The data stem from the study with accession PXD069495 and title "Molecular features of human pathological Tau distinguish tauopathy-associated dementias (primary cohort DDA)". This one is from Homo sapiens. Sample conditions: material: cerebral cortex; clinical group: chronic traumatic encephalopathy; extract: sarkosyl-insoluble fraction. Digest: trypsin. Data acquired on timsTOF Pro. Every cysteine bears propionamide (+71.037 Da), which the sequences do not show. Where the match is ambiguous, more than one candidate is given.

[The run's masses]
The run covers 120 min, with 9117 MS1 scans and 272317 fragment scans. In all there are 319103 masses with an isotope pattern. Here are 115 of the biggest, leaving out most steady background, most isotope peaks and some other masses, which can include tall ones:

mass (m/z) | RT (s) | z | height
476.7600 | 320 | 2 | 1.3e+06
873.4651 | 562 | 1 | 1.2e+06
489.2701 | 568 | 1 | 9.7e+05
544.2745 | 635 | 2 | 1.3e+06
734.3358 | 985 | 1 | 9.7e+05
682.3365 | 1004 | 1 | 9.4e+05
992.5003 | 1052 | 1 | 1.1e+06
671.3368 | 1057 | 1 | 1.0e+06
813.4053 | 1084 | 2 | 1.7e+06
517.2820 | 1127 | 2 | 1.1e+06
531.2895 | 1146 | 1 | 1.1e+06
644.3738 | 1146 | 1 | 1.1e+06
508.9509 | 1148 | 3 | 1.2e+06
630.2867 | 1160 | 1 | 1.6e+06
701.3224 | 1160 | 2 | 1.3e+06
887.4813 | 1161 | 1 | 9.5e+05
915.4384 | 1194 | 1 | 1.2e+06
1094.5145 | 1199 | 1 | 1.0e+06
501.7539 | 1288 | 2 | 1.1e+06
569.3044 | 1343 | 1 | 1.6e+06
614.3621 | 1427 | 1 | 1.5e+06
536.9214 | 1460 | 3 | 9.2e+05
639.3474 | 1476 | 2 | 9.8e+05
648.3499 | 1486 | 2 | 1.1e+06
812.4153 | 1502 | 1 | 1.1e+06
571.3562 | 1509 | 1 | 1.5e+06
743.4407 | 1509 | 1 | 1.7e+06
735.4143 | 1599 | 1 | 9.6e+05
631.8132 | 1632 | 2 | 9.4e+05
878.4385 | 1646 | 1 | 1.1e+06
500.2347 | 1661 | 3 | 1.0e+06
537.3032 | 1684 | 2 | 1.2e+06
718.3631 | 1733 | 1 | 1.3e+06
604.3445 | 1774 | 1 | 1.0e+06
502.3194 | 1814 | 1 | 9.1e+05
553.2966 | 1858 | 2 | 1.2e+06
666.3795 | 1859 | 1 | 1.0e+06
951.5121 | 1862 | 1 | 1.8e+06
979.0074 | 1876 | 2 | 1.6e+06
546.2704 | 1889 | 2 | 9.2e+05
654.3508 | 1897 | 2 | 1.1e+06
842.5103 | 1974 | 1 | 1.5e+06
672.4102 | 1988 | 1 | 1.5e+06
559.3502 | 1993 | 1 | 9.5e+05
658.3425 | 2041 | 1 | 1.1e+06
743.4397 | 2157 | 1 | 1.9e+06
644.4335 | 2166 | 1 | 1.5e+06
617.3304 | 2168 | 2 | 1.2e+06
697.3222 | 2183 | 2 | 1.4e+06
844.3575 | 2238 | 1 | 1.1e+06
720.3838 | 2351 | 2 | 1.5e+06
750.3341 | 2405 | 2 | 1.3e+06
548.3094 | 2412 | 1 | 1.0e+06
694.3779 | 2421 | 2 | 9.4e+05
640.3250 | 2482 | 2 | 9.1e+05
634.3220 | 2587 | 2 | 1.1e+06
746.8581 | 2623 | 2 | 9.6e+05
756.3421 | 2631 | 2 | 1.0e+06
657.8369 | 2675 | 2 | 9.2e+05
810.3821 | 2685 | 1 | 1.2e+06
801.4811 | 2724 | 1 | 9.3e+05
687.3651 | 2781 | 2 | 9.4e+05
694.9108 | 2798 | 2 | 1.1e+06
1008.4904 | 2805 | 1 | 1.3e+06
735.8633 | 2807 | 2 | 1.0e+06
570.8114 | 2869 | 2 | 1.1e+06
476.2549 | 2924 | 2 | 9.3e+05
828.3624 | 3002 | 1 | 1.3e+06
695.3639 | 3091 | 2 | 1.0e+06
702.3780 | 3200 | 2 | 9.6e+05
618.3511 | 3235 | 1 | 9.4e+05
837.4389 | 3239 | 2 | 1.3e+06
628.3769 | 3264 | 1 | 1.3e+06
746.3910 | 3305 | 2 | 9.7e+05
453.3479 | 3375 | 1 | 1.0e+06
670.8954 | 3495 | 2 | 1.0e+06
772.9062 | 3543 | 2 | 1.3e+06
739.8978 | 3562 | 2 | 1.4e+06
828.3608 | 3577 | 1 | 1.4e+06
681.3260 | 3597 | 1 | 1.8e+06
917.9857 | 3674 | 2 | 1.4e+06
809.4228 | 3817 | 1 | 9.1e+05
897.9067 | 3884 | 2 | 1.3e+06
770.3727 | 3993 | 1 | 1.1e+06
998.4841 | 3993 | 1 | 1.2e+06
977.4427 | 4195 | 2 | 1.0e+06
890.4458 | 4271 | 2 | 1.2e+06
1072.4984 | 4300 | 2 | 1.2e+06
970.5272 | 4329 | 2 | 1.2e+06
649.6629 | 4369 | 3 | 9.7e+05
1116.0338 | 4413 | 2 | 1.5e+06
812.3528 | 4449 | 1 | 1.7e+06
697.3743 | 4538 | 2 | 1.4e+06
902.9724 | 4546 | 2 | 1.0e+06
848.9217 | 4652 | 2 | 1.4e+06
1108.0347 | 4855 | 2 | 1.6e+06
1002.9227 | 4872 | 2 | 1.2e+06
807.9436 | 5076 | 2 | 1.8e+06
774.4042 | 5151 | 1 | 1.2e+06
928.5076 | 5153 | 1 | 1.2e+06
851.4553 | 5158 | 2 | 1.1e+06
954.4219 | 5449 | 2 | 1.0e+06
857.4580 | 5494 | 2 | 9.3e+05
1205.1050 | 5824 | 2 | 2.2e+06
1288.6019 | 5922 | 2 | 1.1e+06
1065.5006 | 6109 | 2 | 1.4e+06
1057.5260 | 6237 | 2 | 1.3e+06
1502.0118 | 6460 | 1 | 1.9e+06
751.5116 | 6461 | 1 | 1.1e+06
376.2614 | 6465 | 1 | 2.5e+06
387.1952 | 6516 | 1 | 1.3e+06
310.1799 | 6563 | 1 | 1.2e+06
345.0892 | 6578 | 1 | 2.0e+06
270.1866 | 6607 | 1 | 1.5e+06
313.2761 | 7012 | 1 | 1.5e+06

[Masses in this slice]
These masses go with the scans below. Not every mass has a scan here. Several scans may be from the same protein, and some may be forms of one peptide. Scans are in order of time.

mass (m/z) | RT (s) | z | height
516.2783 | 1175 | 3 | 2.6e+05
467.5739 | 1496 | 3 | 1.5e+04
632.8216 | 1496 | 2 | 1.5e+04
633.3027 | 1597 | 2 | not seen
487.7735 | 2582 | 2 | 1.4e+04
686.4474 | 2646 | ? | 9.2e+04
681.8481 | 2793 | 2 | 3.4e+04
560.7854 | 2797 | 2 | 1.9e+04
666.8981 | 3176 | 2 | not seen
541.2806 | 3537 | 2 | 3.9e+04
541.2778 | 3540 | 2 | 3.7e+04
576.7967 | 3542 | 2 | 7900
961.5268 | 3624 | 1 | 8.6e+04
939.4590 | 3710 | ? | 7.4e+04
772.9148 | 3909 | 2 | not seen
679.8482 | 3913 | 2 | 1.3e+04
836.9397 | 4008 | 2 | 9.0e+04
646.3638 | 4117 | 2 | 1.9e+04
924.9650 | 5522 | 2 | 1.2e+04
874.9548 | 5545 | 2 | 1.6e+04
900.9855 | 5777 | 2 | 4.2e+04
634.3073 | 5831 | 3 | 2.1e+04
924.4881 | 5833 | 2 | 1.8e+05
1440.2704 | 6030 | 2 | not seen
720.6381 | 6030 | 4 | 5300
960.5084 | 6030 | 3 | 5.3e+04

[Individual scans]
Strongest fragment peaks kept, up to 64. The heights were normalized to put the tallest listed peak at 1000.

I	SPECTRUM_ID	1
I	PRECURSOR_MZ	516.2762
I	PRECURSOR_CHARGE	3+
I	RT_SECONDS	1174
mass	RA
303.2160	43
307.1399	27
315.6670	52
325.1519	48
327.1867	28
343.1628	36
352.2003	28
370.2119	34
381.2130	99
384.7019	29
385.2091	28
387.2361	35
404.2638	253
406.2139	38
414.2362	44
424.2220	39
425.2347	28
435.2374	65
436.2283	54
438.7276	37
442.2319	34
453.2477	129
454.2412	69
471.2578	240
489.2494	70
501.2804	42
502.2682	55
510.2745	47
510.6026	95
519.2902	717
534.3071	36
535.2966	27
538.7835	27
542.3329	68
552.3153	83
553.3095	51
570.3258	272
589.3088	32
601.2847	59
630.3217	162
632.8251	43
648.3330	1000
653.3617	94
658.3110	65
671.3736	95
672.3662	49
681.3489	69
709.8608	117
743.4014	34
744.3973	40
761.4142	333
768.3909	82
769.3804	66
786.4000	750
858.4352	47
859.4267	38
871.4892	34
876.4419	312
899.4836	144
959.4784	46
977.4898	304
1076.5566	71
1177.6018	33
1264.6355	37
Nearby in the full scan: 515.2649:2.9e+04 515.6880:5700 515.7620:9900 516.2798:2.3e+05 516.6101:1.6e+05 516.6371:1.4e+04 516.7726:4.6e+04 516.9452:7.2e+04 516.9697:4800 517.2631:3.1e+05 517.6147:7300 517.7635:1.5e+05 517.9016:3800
Peptide: KGPSTVTDLEDTKR
Certainty: confident
Protein: AP-2 complex subunit alpha-2 (AP2A2, O94973)
Annotated peaks:
  648.33 y5+
  786.40 b8+
  519.29 y4+
  761.41 y6+
  876.44 y7+
  977.49 y8+
  570.33 b6+
  404.26 y3+
  471.26 b5+
  630.32 y5-H2O+
  899.48 b9+
  453.25 b5-H2O+
  709.86 y13++
  381.21 y6++
  510.60 precursor-NH3+++
  671.37 b7+
  653.36 b7-H2O+
  552.32 b6-H2O+
  768.39 b8-H2O+
  1076.56 y9+
  489.25 y8++
  681.35 y12++
  542.33 a6+
  769.38 b8-NH3+
  601.28 PSTVTD internal
  502.27 y4-NH3+
  315.67 y5-H2O++
  858.44 y7-H2O+
  510.27 precursor-H2O+++
  959.48 y8-H2O+
  303.22 y2+
  632.83 y11++
  501.28 y4-H2O+
  744.40 y6-NH3+
  859.43 y7-NH3+
  438.73 y7++
  1264.64 y11+
  343.16 GPST internal
  387.24 y3-NH3+
  370.21 b4+
  871.49 a9+
  743.40 y6-H2O+
  1177.60 y10+
  589.31 y10++
  384.70 b8-H2O++
  352.20 b4-H2O+
  385.21 PSTV internal
  327.19 b7-H2O++
  538.78 y9++

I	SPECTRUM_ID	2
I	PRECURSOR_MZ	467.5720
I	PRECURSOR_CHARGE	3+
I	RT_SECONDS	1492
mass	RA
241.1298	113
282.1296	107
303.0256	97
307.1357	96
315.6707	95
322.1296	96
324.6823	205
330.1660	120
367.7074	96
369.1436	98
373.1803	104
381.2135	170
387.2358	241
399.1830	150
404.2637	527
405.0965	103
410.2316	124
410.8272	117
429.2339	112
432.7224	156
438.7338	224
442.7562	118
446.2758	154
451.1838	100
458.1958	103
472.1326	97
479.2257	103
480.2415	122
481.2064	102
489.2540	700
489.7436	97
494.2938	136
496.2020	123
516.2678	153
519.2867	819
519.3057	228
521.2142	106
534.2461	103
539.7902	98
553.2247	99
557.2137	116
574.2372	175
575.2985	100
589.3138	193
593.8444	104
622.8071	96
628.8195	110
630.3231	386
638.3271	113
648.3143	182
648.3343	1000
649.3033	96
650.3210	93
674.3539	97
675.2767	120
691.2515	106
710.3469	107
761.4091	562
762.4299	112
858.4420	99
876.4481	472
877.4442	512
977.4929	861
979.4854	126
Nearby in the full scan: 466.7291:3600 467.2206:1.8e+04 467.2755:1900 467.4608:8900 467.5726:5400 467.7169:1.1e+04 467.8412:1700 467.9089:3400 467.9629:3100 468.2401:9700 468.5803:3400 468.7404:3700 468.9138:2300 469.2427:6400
Compared with scan 1, the neutral mass is about 146.11 Da lighter. Recurring here: that scan's y5+, y6+, y6++, y7+, y7++, y8+, y8++ and y10++.
Peptide: GPS[Dehydrated]TVTDLEDTKR
Certainty: leaning
Runners-up: GPST[Dehydrated]VTDLEDTKR (doubtful)
Protein: AP-2 complex subunit alpha-2 (AP2A2, O94973)
Annotated peaks for the leading candidate:
  648.33 y5+
  977.49 y8+
  519.29 y4+
  489.25 y8++
  761.41 y6+
  404.26 y3+
  877.44 y7+ iso1
  876.45 y7+
  630.32 y5-H2O+
  387.24 y3-NH3+
  438.73 y7++
  589.31 y10++
  381.21 y6++
  480.24 y8-H2O++
  330.17 TDL internal
  429.23 VTDL internal
  858.44 y7-H2O+
  315.67 y5-H2O++

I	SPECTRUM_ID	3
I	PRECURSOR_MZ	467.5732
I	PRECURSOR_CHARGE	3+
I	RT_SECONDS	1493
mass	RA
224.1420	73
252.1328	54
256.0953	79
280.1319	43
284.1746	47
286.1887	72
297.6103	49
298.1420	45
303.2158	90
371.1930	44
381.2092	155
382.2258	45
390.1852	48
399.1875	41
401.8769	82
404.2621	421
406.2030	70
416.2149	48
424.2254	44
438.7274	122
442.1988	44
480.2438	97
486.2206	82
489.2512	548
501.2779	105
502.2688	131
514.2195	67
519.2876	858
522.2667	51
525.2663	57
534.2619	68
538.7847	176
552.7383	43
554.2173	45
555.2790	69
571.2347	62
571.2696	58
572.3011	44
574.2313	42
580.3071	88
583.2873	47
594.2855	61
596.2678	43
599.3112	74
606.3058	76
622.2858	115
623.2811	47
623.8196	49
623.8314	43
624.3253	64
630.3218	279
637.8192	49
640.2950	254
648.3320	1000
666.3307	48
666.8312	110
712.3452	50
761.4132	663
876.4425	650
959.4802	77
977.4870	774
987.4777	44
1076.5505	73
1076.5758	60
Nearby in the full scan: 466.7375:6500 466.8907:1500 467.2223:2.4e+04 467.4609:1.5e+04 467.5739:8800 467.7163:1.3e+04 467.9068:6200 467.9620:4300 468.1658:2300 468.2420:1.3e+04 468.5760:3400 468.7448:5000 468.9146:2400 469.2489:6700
Relative to scan 1, the neutral mass is about 146.11 Da lighter. Shared peaks include that scan's y6+, y6++, y7+, y7++, y8+, y8++, y9+ and y9++. Moved by the same mass: scan 1's b6+ to 424.23 (b5+ here), b7+ to 525.27 (b6+ here), b8+ to 640.30 (b7+ here).
Peptide: GPST[Dehydrated]VTDLEDTKR
Certainty: leaning
Runners-up: GPS[Dehydrated]TVTDLEDTKR (doubtful)
Protein: AP-2 complex subunit alpha-2 (AP2A2, O94973)
Annotated peaks for the leading candidate:
  648.33 y5+
  519.29 y4+
  977.49 y8+
  761.41 y6+
  876.44 y7+
  489.25 y8++
  404.26 y3+
  630.32 y5-H2O+
  640.30 b7+
  538.78 y9++
  381.21 y6++
  502.27 y4-NH3+
  438.73 y7++
  622.29 b7-H2O+
  501.28 y4-H2O+
  480.24 y8-H2O++
  303.22 y2+
  580.31 y10++
  959.48 y8-H2O+
  1076.55 y9+
  286.19 y2-NH3+
  406.20 b5-H2O+
  624.33 y11++ iso1
  525.27 b6+
  623.82 y11++
  416.21 y11+++
  371.19 ST[Dehydrated]VT internal
  424.23 b5+
  399.19 T[Dehydrated]VTD internal

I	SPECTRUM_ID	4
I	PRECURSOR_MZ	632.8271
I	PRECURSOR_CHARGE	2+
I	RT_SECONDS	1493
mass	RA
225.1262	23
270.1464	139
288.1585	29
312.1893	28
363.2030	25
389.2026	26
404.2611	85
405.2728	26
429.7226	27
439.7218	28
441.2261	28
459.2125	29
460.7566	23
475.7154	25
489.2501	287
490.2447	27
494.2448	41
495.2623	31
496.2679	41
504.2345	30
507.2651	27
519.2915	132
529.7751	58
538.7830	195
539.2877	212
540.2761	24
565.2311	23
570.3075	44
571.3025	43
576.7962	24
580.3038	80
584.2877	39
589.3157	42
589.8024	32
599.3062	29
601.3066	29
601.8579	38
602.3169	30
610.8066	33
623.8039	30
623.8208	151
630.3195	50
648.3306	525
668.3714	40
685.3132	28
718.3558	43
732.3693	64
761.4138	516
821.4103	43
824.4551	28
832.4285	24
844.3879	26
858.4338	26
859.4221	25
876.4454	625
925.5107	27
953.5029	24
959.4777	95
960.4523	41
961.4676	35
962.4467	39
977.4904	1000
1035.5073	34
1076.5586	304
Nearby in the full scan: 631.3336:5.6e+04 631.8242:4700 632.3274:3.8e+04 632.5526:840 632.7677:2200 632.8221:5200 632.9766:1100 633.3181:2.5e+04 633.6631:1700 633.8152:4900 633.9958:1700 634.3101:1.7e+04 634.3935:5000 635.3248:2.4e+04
Relative to scan 1, this peptide measures about 282.17 Da lighter. Recurring here: scan 1's y5+, y6+, y7+, y8+, y8++, y9+, y9++ and y10++. Moved by the same mass: that scan's b6+ to 288.16 (b3+ here), b7+ to 389.20 (b4+ here), b8+ to 504.23 (b5+ here).
Peptide: STVTDLEDTKR
Certainty: confident
Protein: AP-2 complex subunit alpha-2 (AP2A2, O94973)
Annotated peaks:
  977.49 y8+
  876.45 y7+
  648.33 y5+
  761.41 y6+
  1076.56 y9+
  489.25 y8++
  539.29 y9++ iso1
  538.78 y9++
  623.82 precursor-H2O++
  270.15 b3-H2O+
  519.29 y4+
  959.48 y8-H2O+
  404.26 y3+
  580.30 y10-H2O++
  529.78 y9-H2O++
  630.32 y5-H2O+
  589.32 y10++
  960.45 y8-NH3+
  962.45 b9+
  504.23 b5+
  459.21 TDLE internal
  599.31 b6-H2O+
  288.16 b3+
  429.72 y7-H2O++
  858.43 y7-H2O+
  389.20 b4+
  859.42 y7-NH3+

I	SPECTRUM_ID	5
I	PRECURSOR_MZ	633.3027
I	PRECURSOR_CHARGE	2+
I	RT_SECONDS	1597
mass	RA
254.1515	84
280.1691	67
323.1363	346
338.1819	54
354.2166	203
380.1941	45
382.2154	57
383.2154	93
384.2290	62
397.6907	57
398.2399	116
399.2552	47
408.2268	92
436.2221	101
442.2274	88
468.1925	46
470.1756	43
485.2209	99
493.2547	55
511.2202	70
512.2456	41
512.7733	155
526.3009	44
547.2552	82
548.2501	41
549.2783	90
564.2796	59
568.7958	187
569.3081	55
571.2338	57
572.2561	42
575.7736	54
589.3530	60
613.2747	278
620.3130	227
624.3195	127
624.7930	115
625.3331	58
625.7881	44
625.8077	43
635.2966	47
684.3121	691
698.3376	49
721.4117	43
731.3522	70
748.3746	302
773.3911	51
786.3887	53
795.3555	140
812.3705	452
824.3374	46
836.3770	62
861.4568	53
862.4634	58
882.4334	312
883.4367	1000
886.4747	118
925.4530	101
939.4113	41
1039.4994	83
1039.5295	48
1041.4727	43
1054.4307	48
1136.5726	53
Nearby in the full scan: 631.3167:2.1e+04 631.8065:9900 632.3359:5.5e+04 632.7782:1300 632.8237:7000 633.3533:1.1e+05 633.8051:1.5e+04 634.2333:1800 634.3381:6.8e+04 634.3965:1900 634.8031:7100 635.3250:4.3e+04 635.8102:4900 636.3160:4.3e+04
Peptide: EPNLQAQM[Oxidation]YR
Certainty: confident
Protein: AP-2 complex subunit alpha-2 (AP2A2, O94973)
Annotated peaks:
  684.31 y5+
  812.37 y6+
  323.14 b3-H2O+
  748.37 y6-CH4SO+
  613.27 y4+
  620.31 y5-CH4SO+
  624.79 precursor-NH3++
  925.45 y7+
  436.22 b4-H2O+
  485.22 y3+
  549.28 y4-CH4SO+
  1039.50 y8+
  564.28 b5-H2O+
  862.46 y7-CH4SO+ iso1
  338.18 y2+
  861.46 y7-CH4SO+
  468.19 y3-NH3+

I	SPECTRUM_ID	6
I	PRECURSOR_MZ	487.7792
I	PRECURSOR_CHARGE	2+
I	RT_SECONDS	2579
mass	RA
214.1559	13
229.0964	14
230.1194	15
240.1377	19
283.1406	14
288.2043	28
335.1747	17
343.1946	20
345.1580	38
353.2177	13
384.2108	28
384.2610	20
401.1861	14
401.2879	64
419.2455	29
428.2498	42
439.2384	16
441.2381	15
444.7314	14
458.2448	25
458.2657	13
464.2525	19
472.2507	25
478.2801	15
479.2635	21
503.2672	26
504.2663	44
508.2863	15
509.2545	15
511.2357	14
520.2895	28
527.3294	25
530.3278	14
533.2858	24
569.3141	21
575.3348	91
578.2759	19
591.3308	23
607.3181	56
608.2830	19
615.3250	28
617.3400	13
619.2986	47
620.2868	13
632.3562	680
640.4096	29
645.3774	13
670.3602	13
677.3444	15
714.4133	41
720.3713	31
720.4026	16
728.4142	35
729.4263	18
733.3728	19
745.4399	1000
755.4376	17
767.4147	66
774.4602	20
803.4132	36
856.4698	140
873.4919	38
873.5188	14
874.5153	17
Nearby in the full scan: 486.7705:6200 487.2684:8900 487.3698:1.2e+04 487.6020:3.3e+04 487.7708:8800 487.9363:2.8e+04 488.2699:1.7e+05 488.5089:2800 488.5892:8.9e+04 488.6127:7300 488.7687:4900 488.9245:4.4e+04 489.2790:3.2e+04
Peptide: TQIGCLLR
Certainty: confident
Protein: AP-2 complex subunit alpha-2 (AP2A2, O94973)
Annotated peaks:
  745.44 y6+
  632.36 y5+
  856.47 y7-NH3+
  575.33 y4+
  401.29 y3+
  345.16 IGC internal
  873.49 y7+
  728.41 y6-NH3+
  615.33 y5-NH3+
  288.20 y2+
  458.24 IGCL internal
  479.26 precursor-NH3++
  343.19 b3+
  384.26 y3-NH3+

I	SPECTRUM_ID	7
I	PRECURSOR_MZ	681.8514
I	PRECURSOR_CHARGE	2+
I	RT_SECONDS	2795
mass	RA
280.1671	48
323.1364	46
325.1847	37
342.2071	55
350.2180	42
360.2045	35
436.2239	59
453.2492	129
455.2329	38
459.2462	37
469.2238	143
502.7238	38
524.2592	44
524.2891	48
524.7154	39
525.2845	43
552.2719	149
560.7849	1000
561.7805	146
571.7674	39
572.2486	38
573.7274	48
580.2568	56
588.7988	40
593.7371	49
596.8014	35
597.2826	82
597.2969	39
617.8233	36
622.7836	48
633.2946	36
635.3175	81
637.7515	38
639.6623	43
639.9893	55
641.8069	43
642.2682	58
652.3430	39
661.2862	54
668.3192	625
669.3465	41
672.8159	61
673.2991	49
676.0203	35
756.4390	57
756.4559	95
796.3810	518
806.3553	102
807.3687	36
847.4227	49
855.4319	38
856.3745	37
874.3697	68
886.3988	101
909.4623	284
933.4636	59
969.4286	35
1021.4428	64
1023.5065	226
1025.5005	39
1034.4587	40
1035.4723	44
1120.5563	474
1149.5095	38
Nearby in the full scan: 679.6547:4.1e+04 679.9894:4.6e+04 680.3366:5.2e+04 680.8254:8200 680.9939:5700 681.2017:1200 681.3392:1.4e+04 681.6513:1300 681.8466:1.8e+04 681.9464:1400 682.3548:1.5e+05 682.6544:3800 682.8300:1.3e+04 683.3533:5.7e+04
Peptide: LEPNLQAQMYR
Certainty: confident
Protein: AP-2 complex subunit alpha-2 (AP2A2, O94973)
Annotated peaks:
  560.78 y9++
  668.32 y5+
  796.38 y6+
  1120.56 y9+
  909.46 y7+
  1023.51 y8+
  552.27 y9-NH3++
  469.22 y3+
  453.25 PNLQ internal
  597.28 y4+
  436.22 b4-H2O+
  580.26 y4-NH3+
  652.34 PNLQAQ internal
  1025.50 b9+
  455.23 y7++
  325.18 PNL internal

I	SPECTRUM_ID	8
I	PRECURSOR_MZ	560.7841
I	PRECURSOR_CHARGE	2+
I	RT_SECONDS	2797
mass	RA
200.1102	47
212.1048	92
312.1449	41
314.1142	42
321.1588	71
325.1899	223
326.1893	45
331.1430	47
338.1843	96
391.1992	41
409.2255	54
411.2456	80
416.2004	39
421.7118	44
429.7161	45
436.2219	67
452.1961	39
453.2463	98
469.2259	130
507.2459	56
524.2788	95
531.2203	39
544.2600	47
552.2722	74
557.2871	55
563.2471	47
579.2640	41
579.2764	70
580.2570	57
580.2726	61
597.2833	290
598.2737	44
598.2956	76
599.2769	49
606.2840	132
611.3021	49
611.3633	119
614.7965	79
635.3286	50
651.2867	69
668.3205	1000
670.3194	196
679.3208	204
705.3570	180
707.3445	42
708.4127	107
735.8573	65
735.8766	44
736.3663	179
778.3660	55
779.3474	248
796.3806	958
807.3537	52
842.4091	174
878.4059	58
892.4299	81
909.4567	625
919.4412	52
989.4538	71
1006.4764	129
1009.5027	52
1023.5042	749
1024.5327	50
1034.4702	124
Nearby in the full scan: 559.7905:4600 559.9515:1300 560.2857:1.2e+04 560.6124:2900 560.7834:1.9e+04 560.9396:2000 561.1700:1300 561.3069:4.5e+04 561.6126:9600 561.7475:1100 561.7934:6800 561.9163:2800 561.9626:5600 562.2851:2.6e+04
Compared with scan 7, this peptide measures about 242.13 Da lighter. Recurring here: scan 7's y3+, y4+, y5+, y6+, y7+ and y8+.
Peptide: PNLQAQMYR
Certainty: confident
Protein: AP-2 complex subunit alpha-2 (AP2A2, O94973)
Annotated peaks:
  668.32 y5+
  796.38 y6+
  1023.50 y8+
  909.46 y7+
  597.28 y4+
  779.35 y6-NH3+
  325.19 b3+
  469.23 y3+
  1006.48 y8-NH3+
  453.25 b4+
  338.18 y2+
  524.28 b5+
  212.10 b2+
  892.43 y7-NH3+
  552.27 precursor-NH3++
  321.16 y2-NH3+
  579.28 y4-H2O+
  651.29 y5-NH3+
  436.22 b4-NH3+
  580.26 y4-NH3+
  331.14 AQM internal
  452.20 y3-NH3+

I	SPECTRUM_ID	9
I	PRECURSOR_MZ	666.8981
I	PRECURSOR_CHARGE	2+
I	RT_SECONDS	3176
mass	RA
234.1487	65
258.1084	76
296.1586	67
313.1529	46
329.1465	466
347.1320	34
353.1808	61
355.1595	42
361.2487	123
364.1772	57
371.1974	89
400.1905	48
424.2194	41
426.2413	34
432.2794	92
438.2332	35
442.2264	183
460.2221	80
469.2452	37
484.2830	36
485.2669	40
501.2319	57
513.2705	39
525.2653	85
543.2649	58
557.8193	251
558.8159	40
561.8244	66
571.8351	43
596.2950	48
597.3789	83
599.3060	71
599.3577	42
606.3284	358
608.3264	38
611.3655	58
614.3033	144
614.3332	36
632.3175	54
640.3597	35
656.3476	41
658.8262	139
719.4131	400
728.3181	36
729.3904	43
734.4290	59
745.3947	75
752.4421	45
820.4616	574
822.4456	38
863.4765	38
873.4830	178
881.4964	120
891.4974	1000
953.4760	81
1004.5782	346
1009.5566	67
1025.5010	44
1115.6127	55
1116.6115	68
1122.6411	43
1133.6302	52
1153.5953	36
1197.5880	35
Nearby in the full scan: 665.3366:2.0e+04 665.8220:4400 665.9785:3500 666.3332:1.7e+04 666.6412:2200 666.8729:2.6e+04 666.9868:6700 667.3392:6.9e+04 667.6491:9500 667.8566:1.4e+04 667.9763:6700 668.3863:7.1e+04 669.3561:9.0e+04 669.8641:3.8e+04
Peptide: PLIQFHLLHSK
Certainty: fairly confident
Protein: AP-2 complex subunit alpha-2 (AP2A2, O94973)
Annotated peaks:
  881.50 y7+
  371.20 y3+
  597.38 y5+
  1009.56 y8+
  561.82 y9++
  234.15 y2+
  734.43 y6+
  1122.64 y9+
  599.36 b5+
  863.48 y7-H2O+
  484.28 y4+

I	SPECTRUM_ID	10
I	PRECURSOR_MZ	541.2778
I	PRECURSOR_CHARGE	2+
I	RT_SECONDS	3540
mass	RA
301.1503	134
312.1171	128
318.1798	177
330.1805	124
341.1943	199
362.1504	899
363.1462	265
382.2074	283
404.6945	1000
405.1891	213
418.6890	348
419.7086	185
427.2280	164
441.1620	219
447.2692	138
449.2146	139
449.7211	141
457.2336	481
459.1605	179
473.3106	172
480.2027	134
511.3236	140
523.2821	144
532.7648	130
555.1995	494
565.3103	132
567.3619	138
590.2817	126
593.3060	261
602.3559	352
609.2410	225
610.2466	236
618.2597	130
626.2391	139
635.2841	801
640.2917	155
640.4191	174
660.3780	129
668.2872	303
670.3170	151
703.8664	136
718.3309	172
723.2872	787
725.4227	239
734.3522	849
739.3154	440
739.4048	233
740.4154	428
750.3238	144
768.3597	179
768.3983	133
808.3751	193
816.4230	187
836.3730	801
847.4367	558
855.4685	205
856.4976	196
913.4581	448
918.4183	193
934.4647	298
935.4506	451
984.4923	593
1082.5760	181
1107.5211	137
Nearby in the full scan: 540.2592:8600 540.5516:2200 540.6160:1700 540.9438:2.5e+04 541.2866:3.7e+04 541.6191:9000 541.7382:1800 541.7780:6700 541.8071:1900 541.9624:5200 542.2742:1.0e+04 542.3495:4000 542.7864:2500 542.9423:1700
Peptide: PACHENLVK
Certainty: confident
Protein: AP-2 complex subunit alpha-2 (AP2A2, O94973)
Annotated peaks:
  362.15 b6++
  836.37 b7+
  723.29 b6+
  984.49 y8+
  555.20 CHEN internal
  457.23 y7++
  935.45 b8+
  913.46 y7+
  602.36 y5+
  418.69 b7++
  739.40 y6+
  609.24 b5+
  808.38 a7+
  918.42 b8-NH3+
  473.31 y4+
  480.20 b4+
  532.76 precursor-NH3++

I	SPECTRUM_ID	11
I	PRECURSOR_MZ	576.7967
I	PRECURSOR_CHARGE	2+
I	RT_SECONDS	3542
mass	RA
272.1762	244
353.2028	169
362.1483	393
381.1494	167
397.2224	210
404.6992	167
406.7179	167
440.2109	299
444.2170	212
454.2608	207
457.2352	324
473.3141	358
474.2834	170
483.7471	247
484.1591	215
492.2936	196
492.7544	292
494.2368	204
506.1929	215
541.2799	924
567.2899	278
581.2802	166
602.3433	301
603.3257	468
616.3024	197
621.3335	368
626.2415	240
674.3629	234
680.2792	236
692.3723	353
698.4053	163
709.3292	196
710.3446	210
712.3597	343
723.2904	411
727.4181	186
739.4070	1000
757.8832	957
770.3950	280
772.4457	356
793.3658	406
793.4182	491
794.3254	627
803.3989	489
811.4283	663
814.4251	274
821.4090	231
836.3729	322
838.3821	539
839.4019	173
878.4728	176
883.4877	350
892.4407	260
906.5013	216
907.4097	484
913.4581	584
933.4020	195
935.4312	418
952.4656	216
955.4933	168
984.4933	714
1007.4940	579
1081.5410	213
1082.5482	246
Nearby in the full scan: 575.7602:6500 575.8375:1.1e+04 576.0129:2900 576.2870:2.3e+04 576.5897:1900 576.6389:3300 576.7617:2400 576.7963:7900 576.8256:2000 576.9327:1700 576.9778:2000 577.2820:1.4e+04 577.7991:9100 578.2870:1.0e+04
Compared with scan 10, the neutral mass is about 71.04 Da heavier. The peaks in common include that scan's y4+, y5+, y6+, y7+, y7++ and y8+. Moved by the same mass: that scan's b5+ to 680.28 (b6+ here), b6+ to 794.33 (b7+ here), b7+ to 907.41 (b8+ here).
Peptide: APACHENLVK
Certainty: confident
Protein: AP-2 complex subunit alpha-2 (AP2A2, O94973)
Annotated peaks:
  739.41 y6+
  541.28 y9++
  984.49 y8+
  794.33 b7+
  913.46 y7+
  907.41 b8+
  723.29 PACHEN internal
  473.31 y4+
  457.24 y7++
  602.34 y5+
  492.75 y8++
  483.75 y8-H2O++
  1082.55 y9+ iso1
  680.28 b6+
  1081.54 y9+
  494.24 HENL internal
  381.15 HEN internal

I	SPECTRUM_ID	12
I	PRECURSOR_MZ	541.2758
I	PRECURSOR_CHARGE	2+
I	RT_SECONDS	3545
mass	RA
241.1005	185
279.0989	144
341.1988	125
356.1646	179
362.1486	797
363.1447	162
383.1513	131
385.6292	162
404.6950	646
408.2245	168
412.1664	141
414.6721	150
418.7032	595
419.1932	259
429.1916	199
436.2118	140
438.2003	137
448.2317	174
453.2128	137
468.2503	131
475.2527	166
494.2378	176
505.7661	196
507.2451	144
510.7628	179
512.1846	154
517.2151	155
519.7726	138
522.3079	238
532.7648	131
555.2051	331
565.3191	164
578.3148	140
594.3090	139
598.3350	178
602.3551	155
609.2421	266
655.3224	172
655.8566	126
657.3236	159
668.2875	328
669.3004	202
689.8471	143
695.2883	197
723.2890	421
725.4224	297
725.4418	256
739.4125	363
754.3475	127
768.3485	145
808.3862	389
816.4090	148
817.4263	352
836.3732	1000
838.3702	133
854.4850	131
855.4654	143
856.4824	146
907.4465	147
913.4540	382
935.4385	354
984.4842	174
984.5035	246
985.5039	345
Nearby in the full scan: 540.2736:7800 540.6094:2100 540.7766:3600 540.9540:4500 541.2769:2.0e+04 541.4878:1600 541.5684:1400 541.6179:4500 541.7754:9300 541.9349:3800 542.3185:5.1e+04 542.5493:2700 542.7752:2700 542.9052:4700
The same precursor as scan 10 and at about the same time. Shared peaks include scan 10's b6+, b6++, b7+, b8+, y5+, y6+, y7+ and y8+.
Peptide: PACHENLVK
Certainty: confident
Protein: AP-2 complex subunit alpha-2 (AP2A2, O94973)
Annotated peaks:
  836.37 b7+
  362.15 b6++
  723.29 b6+
  913.45 y7+
  739.41 y6+
  935.44 b8+
  609.24 b5+
  494.24 HENL internal
  448.23 y7-H2O++
  984.48 y8+
  602.36 y5+
  907.45 a8+
  383.15 ACH internal
  532.76 precursor-NH3++

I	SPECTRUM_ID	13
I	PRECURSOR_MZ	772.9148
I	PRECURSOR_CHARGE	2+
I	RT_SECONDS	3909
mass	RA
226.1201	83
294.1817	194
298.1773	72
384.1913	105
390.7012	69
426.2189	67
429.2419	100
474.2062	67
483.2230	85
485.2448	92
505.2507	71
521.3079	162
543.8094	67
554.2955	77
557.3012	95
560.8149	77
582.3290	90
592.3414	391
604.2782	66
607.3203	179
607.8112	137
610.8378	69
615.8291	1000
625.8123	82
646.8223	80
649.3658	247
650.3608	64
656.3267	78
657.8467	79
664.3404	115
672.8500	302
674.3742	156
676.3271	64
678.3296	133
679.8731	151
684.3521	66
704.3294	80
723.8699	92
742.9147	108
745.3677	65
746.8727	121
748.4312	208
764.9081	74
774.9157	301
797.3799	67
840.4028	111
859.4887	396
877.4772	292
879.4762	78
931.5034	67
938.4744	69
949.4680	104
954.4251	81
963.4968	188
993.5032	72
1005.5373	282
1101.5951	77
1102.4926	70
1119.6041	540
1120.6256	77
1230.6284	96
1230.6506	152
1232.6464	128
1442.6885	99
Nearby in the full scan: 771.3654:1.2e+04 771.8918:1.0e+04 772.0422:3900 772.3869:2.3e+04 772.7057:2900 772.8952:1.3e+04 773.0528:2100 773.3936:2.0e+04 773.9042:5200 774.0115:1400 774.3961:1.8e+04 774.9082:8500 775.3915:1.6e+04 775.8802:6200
Peptide: LSNPQQEVQNIFK
Certainty: confident
Protein: AP-2 complex subunit alpha-2 (AP2A2, O94973)
Annotated peaks:
  615.83 y10++
  672.85 y11++
  877.48 y7+
  1005.54 y8+
  649.37 y5+
  748.43 y6+
  294.18 y2+
  607.32 y10-NH3++
  521.31 y4+
  1230.65 y10+
  664.34 y11-NH3++
  483.22 PQQE internal
  797.38 b7+

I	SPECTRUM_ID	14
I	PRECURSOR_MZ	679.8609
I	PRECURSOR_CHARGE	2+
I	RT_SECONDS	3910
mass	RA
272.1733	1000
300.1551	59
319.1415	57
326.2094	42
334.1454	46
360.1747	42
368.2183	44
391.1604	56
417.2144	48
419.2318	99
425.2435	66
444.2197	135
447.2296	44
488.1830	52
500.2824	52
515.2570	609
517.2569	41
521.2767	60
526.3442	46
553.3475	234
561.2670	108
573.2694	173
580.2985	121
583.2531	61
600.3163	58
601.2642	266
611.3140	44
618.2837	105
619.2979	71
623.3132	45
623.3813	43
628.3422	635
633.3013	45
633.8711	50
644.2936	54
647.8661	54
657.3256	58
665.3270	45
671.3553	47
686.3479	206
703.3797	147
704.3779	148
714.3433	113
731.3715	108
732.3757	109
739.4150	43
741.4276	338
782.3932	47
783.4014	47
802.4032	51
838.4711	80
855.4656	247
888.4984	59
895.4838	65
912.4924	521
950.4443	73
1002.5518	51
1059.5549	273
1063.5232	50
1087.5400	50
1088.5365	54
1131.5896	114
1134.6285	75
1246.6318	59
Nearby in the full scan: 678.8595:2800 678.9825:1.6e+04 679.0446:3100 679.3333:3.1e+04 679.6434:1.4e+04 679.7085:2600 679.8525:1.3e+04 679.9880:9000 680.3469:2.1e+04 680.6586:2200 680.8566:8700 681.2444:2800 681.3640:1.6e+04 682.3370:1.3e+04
Peptide: LGEFGNLIAGDPR
Certainty: confident
Protein: AP-2 complex subunit alpha-2 (AP2A2, O94973) (or a close relative)
Annotated peaks:
  272.17 y2+
  628.34 y6+
  515.26 y5+
  912.49 y9+
  741.43 y7+
  1059.55 y10+
  601.26 b6-NH3+
  855.47 y8+
  703.38 a7+
  444.22 y4+
  714.34 b7-NH3+
  731.37 b7+
  618.28 b6+
  419.23 y8-H2O++
  521.28 y10-H2O++
  300.16 b3+
  319.14 FGN internal
  391.16 GEFG internal
  1088.54 b11+ iso1
  1087.54 b11+
  623.31 y12++
  447.23 b4+
  611.31 y6-NH3+

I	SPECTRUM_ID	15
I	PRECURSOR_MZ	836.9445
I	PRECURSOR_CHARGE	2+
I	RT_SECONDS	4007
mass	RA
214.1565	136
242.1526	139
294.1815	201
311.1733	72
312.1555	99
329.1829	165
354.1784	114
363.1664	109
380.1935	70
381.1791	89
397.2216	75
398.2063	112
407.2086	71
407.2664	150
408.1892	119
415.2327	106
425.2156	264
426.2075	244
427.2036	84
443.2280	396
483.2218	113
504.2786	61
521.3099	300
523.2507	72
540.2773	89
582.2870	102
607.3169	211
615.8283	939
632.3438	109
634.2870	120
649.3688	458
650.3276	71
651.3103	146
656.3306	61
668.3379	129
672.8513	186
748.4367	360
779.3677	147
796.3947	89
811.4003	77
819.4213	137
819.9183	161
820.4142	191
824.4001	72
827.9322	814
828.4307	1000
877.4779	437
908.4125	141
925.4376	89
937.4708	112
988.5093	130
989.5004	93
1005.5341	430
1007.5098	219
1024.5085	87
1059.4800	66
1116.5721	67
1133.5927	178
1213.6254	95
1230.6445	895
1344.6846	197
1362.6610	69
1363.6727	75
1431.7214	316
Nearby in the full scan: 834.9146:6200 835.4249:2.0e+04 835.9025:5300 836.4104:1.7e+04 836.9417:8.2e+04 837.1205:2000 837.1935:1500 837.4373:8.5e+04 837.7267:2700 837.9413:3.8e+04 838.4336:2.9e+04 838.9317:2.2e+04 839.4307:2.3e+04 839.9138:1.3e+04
Against scan 13, the neutral mass is about 128.06 Da heavier. Shared peaks include scan 13's y4+, y5+, y6+, y7+, y8+, y10+, y10++ and y11++. Moved by the same mass: scan 13's b7+ to 925.44 (b8+ here).
Peptide: QLSNPQQEVQNIFK
Certainty: confident
Protein: AP-2 complex subunit alpha-2 (AP2A2, O94973)
Annotated peaks:
  828.43 precursor-NH3++
  615.83 y10++
  1230.64 y10+
  827.93 precursor-H2O++
  649.37 y5+
  877.48 y7+
  1005.53 y8+
  443.23 b4+
  748.44 y6+
  1431.72 y12+
  521.31 y4+
  425.22 b4-H2O+
  607.32 y10-NH3++
  294.18 y2+
  1344.68 y11+
  672.85 y11++
  1133.59 y9+
  329.18 b3+
  407.27 y3+
  779.37 b7-NH3+
  651.31 b6-NH3+
  908.41 b8-NH3+
  242.15 b2+
  214.16 a2+
  988.51 y8-NH3+
  668.34 b6+
  354.18 PQQ internal
  483.22 PQQE internal
  632.34 y5-NH3+
  415.23 a4+
  582.29 PQQEV internal
  312.16 b3-NH3+
  1213.63 y10-NH3+
  540.28 b5+
  796.39 b7+
  925.44 b8+
  1024.51 b9+
  1363.67 b12-NH3+ iso1
  311.17 b3-H2O+
  523.25 b5-NH3+
  650.33 b6-H2O+
  1362.66 b12-NH3+
  1116.57 y9-NH3+
  504.28 y4-NH3+

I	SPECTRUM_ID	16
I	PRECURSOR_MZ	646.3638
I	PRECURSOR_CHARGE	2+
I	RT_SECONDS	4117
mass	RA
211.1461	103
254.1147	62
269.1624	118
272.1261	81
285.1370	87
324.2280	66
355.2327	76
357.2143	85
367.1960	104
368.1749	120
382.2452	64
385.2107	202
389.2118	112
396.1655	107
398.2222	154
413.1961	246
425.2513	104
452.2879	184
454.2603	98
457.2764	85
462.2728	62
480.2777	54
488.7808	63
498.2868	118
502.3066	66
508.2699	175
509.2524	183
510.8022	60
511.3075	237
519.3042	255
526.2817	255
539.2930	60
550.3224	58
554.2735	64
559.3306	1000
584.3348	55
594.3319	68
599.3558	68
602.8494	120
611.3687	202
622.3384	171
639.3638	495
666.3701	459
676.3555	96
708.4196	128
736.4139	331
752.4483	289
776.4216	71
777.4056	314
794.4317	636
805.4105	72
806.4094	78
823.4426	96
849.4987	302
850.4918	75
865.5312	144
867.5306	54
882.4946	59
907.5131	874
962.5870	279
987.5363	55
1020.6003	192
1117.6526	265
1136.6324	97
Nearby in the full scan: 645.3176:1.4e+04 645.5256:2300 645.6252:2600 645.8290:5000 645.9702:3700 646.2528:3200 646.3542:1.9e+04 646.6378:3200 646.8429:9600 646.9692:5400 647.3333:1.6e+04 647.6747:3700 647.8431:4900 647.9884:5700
Peptide: SSPLIQFHLLH
Certainty: confident
Protein: AP-2 complex subunit alpha-2 (AP2A2, O94973)
Annotated peaks:
  559.33 y9++
  907.51 y7+
  794.43 y6+
  666.37 y5+
  736.41 PLIQFH internal
  777.41 y6-NH3+
  1117.65 y9+
  519.30 y4+
  526.28 IQFH internal
  413.20 QFH internal
  385.21 b4+
  1020.60 y8+
  452.29 PLIQ internal
  398.22 FHL internal
  602.85 y10++
  269.16 y2+
  498.29 b5+
  389.21 y6-NH3++
  367.20 b4-H2O+
  211.15 PL internal
  454.26 y7++
  1136.63 b10+
  285.14 FH internal
  357.21 a4+
  272.13 b3+
  355.23 LIQ internal
  599.36 PLIQF internal
  594.33 y10-NH3++
  324.23 PLI internal
  502.31 LIQF internal
  382.25 y3+
  254.11 b3-H2O+
  510.80 y8++
  480.28 b5-H2O+

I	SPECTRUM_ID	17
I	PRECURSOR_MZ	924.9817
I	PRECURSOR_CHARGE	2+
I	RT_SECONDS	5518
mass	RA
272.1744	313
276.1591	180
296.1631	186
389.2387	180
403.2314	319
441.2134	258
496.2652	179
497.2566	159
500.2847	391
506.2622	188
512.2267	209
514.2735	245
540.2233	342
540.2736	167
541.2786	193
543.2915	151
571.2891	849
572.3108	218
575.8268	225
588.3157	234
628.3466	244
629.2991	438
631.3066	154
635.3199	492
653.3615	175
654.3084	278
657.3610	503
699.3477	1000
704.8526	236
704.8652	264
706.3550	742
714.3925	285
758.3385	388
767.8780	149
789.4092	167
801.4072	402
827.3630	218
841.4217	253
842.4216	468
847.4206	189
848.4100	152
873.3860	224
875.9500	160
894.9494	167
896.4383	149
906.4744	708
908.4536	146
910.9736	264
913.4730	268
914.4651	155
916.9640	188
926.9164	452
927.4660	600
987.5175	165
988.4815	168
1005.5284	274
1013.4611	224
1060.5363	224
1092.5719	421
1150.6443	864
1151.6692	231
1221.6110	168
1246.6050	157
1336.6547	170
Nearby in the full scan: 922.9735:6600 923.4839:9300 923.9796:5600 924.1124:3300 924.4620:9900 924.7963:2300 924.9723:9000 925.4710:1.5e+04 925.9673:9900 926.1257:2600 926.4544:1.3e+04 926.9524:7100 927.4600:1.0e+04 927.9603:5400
Peptide: VGGYILGEFGN[Deamidated]LIAGDPR
Certainty: tentative
Protein: AP-2 complex subunit alpha-2 (AP2A2, O94973) (or a close relative), if the peptide is right
Annotated peaks:
  272.17 y2+
  913.47 y9+
  628.35 y6+
  1060.54 y10+
  1221.61 b12+
  789.41 b8+
  497.26 y5-H2O+
  1246.61 y12+
  896.44 y9-NH3+

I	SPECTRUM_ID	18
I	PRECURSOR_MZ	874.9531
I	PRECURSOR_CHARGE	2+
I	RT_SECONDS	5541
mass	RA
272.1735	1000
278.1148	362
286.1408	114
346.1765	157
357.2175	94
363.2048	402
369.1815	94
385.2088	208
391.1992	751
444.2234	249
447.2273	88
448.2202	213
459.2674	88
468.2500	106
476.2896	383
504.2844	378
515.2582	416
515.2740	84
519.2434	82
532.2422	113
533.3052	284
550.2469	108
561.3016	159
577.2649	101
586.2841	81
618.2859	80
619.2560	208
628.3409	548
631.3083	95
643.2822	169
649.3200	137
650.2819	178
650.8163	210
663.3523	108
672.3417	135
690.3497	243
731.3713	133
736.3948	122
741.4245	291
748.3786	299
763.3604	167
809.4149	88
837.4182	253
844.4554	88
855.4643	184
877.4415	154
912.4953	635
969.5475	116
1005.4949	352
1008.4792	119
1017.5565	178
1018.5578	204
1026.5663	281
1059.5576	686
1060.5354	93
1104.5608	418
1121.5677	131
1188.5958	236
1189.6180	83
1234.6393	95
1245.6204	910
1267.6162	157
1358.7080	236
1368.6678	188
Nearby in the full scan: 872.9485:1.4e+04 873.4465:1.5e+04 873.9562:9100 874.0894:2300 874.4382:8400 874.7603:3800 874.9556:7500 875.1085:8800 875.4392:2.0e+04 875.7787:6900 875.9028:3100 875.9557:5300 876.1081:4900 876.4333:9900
Against scan 14, this peptide measures about 390.18 Da heavier. The peaks in common include that scan's y2+, y4+, y5+, y6+, y7+, y8+, y9+ and y10+. Shifted by that mass: scan 14's b3+ to 690.35 (b7+ here), b4+ to 837.42 (b8+ here), b6+ to 1008.48 (b10+ here), b7+ to 1121.57 (b11+ here).
Peptide: GGYILGEFGNLIAGDPR
Certainty: confident
Protein: AP-2 complex subunit alpha-2 (AP2A2, O94973) (or a close relative)
Annotated peaks:
  272.17 y2+
  1245.62 y12+
  391.20 b4+
  1059.56 y10+
  912.50 y9+
  628.34 y6+
  515.26 y5+
  363.20 a4+
  476.29 a5+
  504.28 b5+
  278.11 b3+
  741.42 y7+
  533.31 a6+
  837.42 b8+
  444.22 y4+
  690.35 b7+
  1358.71 y13+
  1188.60 y11+
  855.46 y8+
  561.30 b6+
  672.34 b7-H2O+
  1121.57 b11+
  736.39 y14++
  1008.48 b10+
  1234.64 b12+
  369.18 y3-H2O+
  447.23 LGEF internal
  809.41 y15-NH3++
  586.28 y11-NH3++

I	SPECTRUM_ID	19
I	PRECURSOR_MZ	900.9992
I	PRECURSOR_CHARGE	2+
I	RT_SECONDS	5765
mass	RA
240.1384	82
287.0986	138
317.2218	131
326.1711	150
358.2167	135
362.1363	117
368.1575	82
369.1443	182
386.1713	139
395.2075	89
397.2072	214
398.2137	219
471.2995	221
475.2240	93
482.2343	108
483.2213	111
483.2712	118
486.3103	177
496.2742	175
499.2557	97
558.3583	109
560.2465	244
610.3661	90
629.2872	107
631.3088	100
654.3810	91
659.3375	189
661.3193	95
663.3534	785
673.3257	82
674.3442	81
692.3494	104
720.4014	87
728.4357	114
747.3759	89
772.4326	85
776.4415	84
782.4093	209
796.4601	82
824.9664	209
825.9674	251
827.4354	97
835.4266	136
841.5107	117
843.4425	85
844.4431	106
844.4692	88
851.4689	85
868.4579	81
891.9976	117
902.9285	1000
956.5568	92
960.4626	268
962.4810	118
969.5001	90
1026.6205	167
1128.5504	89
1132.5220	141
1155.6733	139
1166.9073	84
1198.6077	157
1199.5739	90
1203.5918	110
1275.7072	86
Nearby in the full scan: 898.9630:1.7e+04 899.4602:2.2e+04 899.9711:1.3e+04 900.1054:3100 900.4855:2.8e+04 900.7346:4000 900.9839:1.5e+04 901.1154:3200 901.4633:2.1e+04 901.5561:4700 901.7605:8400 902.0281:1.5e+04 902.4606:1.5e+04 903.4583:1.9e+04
Peptide: NN[Deamidated]GVLFENQLLQIGLK
Certainty: fairly confident
Protein: AP-2 complex subunit alpha-2 (AP2A2, O94973)
Annotated peaks:
  369.14 b4-NH3+
  1026.62 y9+
  386.17 b4+
  1155.67 y10+
  287.10 b3+
  317.22 y3+
  892.00 precursor-H2O++
  558.36 y5+
  629.29 b6-NH3+
  499.26 b5+
  368.16 b4-H2O+

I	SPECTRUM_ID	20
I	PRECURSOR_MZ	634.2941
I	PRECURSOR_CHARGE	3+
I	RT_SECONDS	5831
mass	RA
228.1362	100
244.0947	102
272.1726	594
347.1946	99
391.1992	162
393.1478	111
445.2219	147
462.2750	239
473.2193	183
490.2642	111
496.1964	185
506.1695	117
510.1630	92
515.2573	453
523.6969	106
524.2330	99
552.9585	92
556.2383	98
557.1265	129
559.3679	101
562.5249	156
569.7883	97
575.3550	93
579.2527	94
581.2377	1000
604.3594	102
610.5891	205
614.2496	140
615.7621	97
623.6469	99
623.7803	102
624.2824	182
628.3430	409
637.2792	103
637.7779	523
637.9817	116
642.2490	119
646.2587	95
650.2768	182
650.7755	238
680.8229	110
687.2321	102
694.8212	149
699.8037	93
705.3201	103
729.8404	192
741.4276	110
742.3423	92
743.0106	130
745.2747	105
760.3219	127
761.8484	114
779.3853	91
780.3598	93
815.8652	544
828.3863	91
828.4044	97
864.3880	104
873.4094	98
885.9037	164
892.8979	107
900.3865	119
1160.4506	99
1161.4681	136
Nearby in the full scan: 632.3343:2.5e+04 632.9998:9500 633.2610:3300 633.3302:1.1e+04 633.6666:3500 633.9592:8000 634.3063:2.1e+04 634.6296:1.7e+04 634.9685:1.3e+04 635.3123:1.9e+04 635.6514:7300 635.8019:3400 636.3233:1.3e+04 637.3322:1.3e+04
Peptide: VGGYILGEFGNLIAGDPR, carrying an iron(III) ion in place of three protons (+52.911 Da) at an undetermined site
Certainty: tentative
Protein: AP-2 complex subunit alpha-2 (AP2A2, O94973) (or a close relative), if the peptide is right
Annotated peaks:
  272.17 y2+
  515.26 y5+
  628.34 y6+
  462.28 a5+
  490.26 b5+
  741.43 y7+
  892.90 y17-NH3++
  864.39 y16-NH3++
  1160.45 b11+

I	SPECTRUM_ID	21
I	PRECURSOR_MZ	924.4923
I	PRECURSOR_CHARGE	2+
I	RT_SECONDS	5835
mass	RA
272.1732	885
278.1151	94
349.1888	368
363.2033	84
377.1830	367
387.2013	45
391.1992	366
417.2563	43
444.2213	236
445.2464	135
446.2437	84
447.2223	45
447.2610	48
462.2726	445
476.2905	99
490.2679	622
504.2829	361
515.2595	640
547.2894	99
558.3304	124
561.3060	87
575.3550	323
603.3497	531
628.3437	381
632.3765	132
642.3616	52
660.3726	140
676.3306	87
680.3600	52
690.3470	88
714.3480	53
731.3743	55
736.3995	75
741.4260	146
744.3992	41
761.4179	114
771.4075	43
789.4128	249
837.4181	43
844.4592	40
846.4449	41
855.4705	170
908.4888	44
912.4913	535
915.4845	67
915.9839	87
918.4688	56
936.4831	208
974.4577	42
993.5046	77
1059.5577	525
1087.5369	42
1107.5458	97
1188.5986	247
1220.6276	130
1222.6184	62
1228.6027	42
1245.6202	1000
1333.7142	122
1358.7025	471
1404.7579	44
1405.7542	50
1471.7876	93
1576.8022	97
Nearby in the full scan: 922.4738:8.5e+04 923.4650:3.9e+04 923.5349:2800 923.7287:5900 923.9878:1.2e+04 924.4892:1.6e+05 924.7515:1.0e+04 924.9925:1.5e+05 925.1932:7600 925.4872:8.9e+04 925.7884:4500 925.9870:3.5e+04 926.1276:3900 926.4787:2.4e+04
Compared with scan 18, the neutral mass is about 99.08 Da heavier. Shared peaks include scan 18's y7+, y8+, y9+, y10+, y11+, y12+, y13+ and y14++. Moved by the same mass: that scan's b3+ to 377.18 (b4+ here), b4+ to 490.27 (b5+ here), b5+ to 603.35 (b6+ here), b6+ to 660.37 (b7+ here), b7+ to 789.41 (b8+ here).
Peptide: VGGYILGEFGNLIAGDPR
Certainty: confident
Protein: AP-2 complex subunit alpha-2 (AP2A2, O94973) (or a close relative)
Annotated peaks:
  1245.62 y12+
  272.17 y2+
  515.26 y5+
  490.27 b5+
  912.49 y9+
  603.35 b6+
  1059.56 y10+
  1358.70 y13+
  462.27 a5+
  628.34 y6+
  349.19 a4+
  377.18 b4+
  391.20 GGYI internal
  575.36 a6+
  789.41 b8+
  1188.60 y11+
  444.22 y4+
  936.48 b9+
  855.47 y8+
  741.43 y7+
  660.37 b7+
  632.38 a7+
  1220.63 b12+
  1333.71 b13+
  761.42 a8+
  1576.80 b16+
  1107.55 b11+
  278.12 GGY internal
  1471.79 y14+
  915.98 precursor-NH3++
  993.50 b10+
  736.40 y14++
  915.48 precursor-H2O++
  918.47 b9-H2O+
  642.36 b7-H2O+
  1405.75 b14+ iso1
  447.26 GYIL internal
  387.20 y3+
  447.22 LGEF internal
  1404.76 b14+
  908.49 a9+
  771.41 b8-H2O+
  1228.60 y12-NH3+
  846.44 y16++

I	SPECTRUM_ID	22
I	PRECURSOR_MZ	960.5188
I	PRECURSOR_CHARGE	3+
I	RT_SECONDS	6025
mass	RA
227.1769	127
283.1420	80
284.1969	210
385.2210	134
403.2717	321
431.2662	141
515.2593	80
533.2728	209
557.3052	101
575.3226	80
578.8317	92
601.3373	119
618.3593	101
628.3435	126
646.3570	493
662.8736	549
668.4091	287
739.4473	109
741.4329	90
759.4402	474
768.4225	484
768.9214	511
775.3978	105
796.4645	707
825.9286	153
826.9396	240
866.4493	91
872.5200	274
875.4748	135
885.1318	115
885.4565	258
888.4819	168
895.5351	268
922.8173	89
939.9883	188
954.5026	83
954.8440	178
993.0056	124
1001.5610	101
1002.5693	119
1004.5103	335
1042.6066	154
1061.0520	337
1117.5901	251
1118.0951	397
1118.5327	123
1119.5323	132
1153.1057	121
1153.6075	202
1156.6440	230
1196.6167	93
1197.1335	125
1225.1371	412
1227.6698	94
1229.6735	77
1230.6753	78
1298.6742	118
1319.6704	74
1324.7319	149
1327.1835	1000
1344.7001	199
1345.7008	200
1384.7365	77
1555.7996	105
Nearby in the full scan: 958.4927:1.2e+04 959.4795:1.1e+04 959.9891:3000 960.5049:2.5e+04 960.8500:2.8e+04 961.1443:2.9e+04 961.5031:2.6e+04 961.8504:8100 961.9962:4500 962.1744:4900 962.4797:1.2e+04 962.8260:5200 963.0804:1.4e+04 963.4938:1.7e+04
Peptide: IIGFGSALLEEVDPNPANFVGAGIIHTK
Certainty: confident
Protein: AP-2 complex subunit alpha-2 (AP2A2, O94973)
Annotated peaks:
  1327.18 y26++
  796.46 y8+
  662.87 y13++
  768.92 y15++ iso1
  646.36 b7+
  768.42 y15++
  759.44 b8+
  1225.14 y24++
  1118.10 y21++ iso1
  1061.05 y20++
  1004.51 y19++
  403.27 a4+
  668.41 y6+
  872.52 b9+
  895.54 y9+
  1117.59 y21++
  1156.64 y11+
  284.20 b3+
  1153.61 y22++ iso1
  1345.70 b13+ iso1
  1344.70 b13+
  939.99 y18++
  954.84 precursor-NH3+++
  1042.61 y10+
  825.93 y16++
  1324.73 y13+
  431.27 b4+
  875.47 y17++
  385.22 y3+
  227.18 b2+
  628.34 b7-H2O+
  1153.11 y22++
  1002.57 b10+ iso1
  1298.67 y25++
  739.45 y7+
  1555.80 b15+
  1001.56 b10+
  557.31 b6-H2O+
  618.36 a7+
  1227.67 y12+
  1196.62 y23++
  578.83 y11++
  866.45 y17-H2O++
  741.43 b8-H2O+
  922.82 y27+++
  954.50 precursor-H2O+++
  283.14 NPA internal
  575.32 b6+
  1230.68 b12+ iso1
  1229.67 b12+

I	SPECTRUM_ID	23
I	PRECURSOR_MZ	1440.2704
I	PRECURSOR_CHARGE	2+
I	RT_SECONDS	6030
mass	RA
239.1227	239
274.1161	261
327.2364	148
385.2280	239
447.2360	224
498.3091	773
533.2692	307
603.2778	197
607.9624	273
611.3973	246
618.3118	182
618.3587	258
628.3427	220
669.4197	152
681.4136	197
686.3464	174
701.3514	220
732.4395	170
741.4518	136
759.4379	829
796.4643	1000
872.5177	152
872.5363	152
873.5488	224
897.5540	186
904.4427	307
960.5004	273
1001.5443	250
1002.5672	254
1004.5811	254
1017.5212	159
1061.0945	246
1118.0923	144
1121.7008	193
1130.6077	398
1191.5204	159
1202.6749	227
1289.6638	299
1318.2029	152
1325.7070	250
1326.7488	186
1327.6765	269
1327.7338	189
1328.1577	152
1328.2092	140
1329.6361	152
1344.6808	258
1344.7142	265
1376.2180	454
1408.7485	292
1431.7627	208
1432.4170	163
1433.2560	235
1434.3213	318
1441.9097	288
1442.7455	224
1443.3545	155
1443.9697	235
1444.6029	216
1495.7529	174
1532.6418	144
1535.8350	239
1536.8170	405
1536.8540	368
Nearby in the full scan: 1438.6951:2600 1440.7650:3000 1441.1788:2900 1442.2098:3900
Same neutral mass as scan 22, in a different charge state and at about the same time. Recurring here: that scan's b8+, b9+, b13+ and y8+.
Peptide: IIGFGSALLEEVDPNPANFVGAGIIHTK
Certainty: fairly confident
Protein: AP-2 complex subunit alpha-2 (AP2A2, O94973)
Annotated peaks:
  796.46 y8+
  759.44 b8+
  498.31 y4+
  1130.61 b11+
  1289.66 y25-H2O++
  1344.71 b13+
  611.40 y5+
  1535.84 y15+
  628.34 b7-H2O+
  1431.76 precursor-NH3++
  872.52 b9+
  1318.20 y26-H2O++

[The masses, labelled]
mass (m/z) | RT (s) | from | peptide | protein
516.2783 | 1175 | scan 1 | KGPSTVTDLEDTKR | AP2A2
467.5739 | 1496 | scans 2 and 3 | GPST[Dehydrated]VTDLEDTKR (site uncertain) | AP2A2
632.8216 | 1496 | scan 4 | STVTDLEDTKR | AP2A2
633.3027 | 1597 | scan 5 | EPNLQAQM[Oxidation]YR | AP2A2
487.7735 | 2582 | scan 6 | TQIGCLLR | AP2A2
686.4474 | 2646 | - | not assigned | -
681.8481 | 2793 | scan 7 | LEPNLQAQMYR | AP2A2
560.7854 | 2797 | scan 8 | PNLQAQMYR | AP2A2
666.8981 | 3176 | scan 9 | PLIQFHLLHSK | AP2A2
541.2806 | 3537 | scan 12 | PACHENLVK | AP2A2
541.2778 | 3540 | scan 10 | PACHENLVK | AP2A2
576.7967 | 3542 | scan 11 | APACHENLVK | AP2A2
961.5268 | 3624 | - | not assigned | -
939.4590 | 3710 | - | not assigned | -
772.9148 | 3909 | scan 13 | LSNPQQEVQNIFK | AP2A2
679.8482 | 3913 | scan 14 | LGEFGNLIAGDPR | AP2A2 (or a close relative)
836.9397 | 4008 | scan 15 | QLSNPQQEVQNIFK | AP2A2
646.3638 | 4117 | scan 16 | SSPLIQFHLLH | AP2A2
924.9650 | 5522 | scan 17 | VGGYILGEFGN[Deamidated]LIAGDPR (only a guess) | AP2A2 (or a close relative), if the peptide is right
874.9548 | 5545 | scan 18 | GGYILGEFGNLIAGDPR | AP2A2 (or a close relative)
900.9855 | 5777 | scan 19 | NN[Deamidated]GVLFENQLLQIGLK | AP2A2
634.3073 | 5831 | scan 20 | VGGYILGEFGNLIAGDPR, carrying an iron(III) ion in place of three protons (+52.911 Da) at an undetermined site (only a guess) | AP2A2 (or a close relative), if the peptide is right
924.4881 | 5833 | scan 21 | VGGYILGEFGNLIAGDPR | AP2A2 (or a close relative)
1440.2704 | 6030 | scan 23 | IIGFGSALLEEVDPNPANFVGAGIIHTK | AP2A2
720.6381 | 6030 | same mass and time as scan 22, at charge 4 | IIGFGSALLEEVDPNPANFVGAGIIHTK | AP2A2
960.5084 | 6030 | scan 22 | IIGFGSALLEEVDPNPANFVGAGIIHTK | AP2A2

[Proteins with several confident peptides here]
- Scans 1, 2, 3, 4, 5, 6, 7, 8, 9, 10, 11, 12, 13, 14, 15, 16, 18, 19, 21, 22 and 23: 18 peptides of AP-2 complex subunit alpha-2 (AP2A2, O94973). These scans cover residues 488-528, 619-632, 713-728, 843-856, 870-897 and 899-917 of its 939 residues. 3 of the peptides could also come from a close relative. Scans 17 and 20 may belong here too.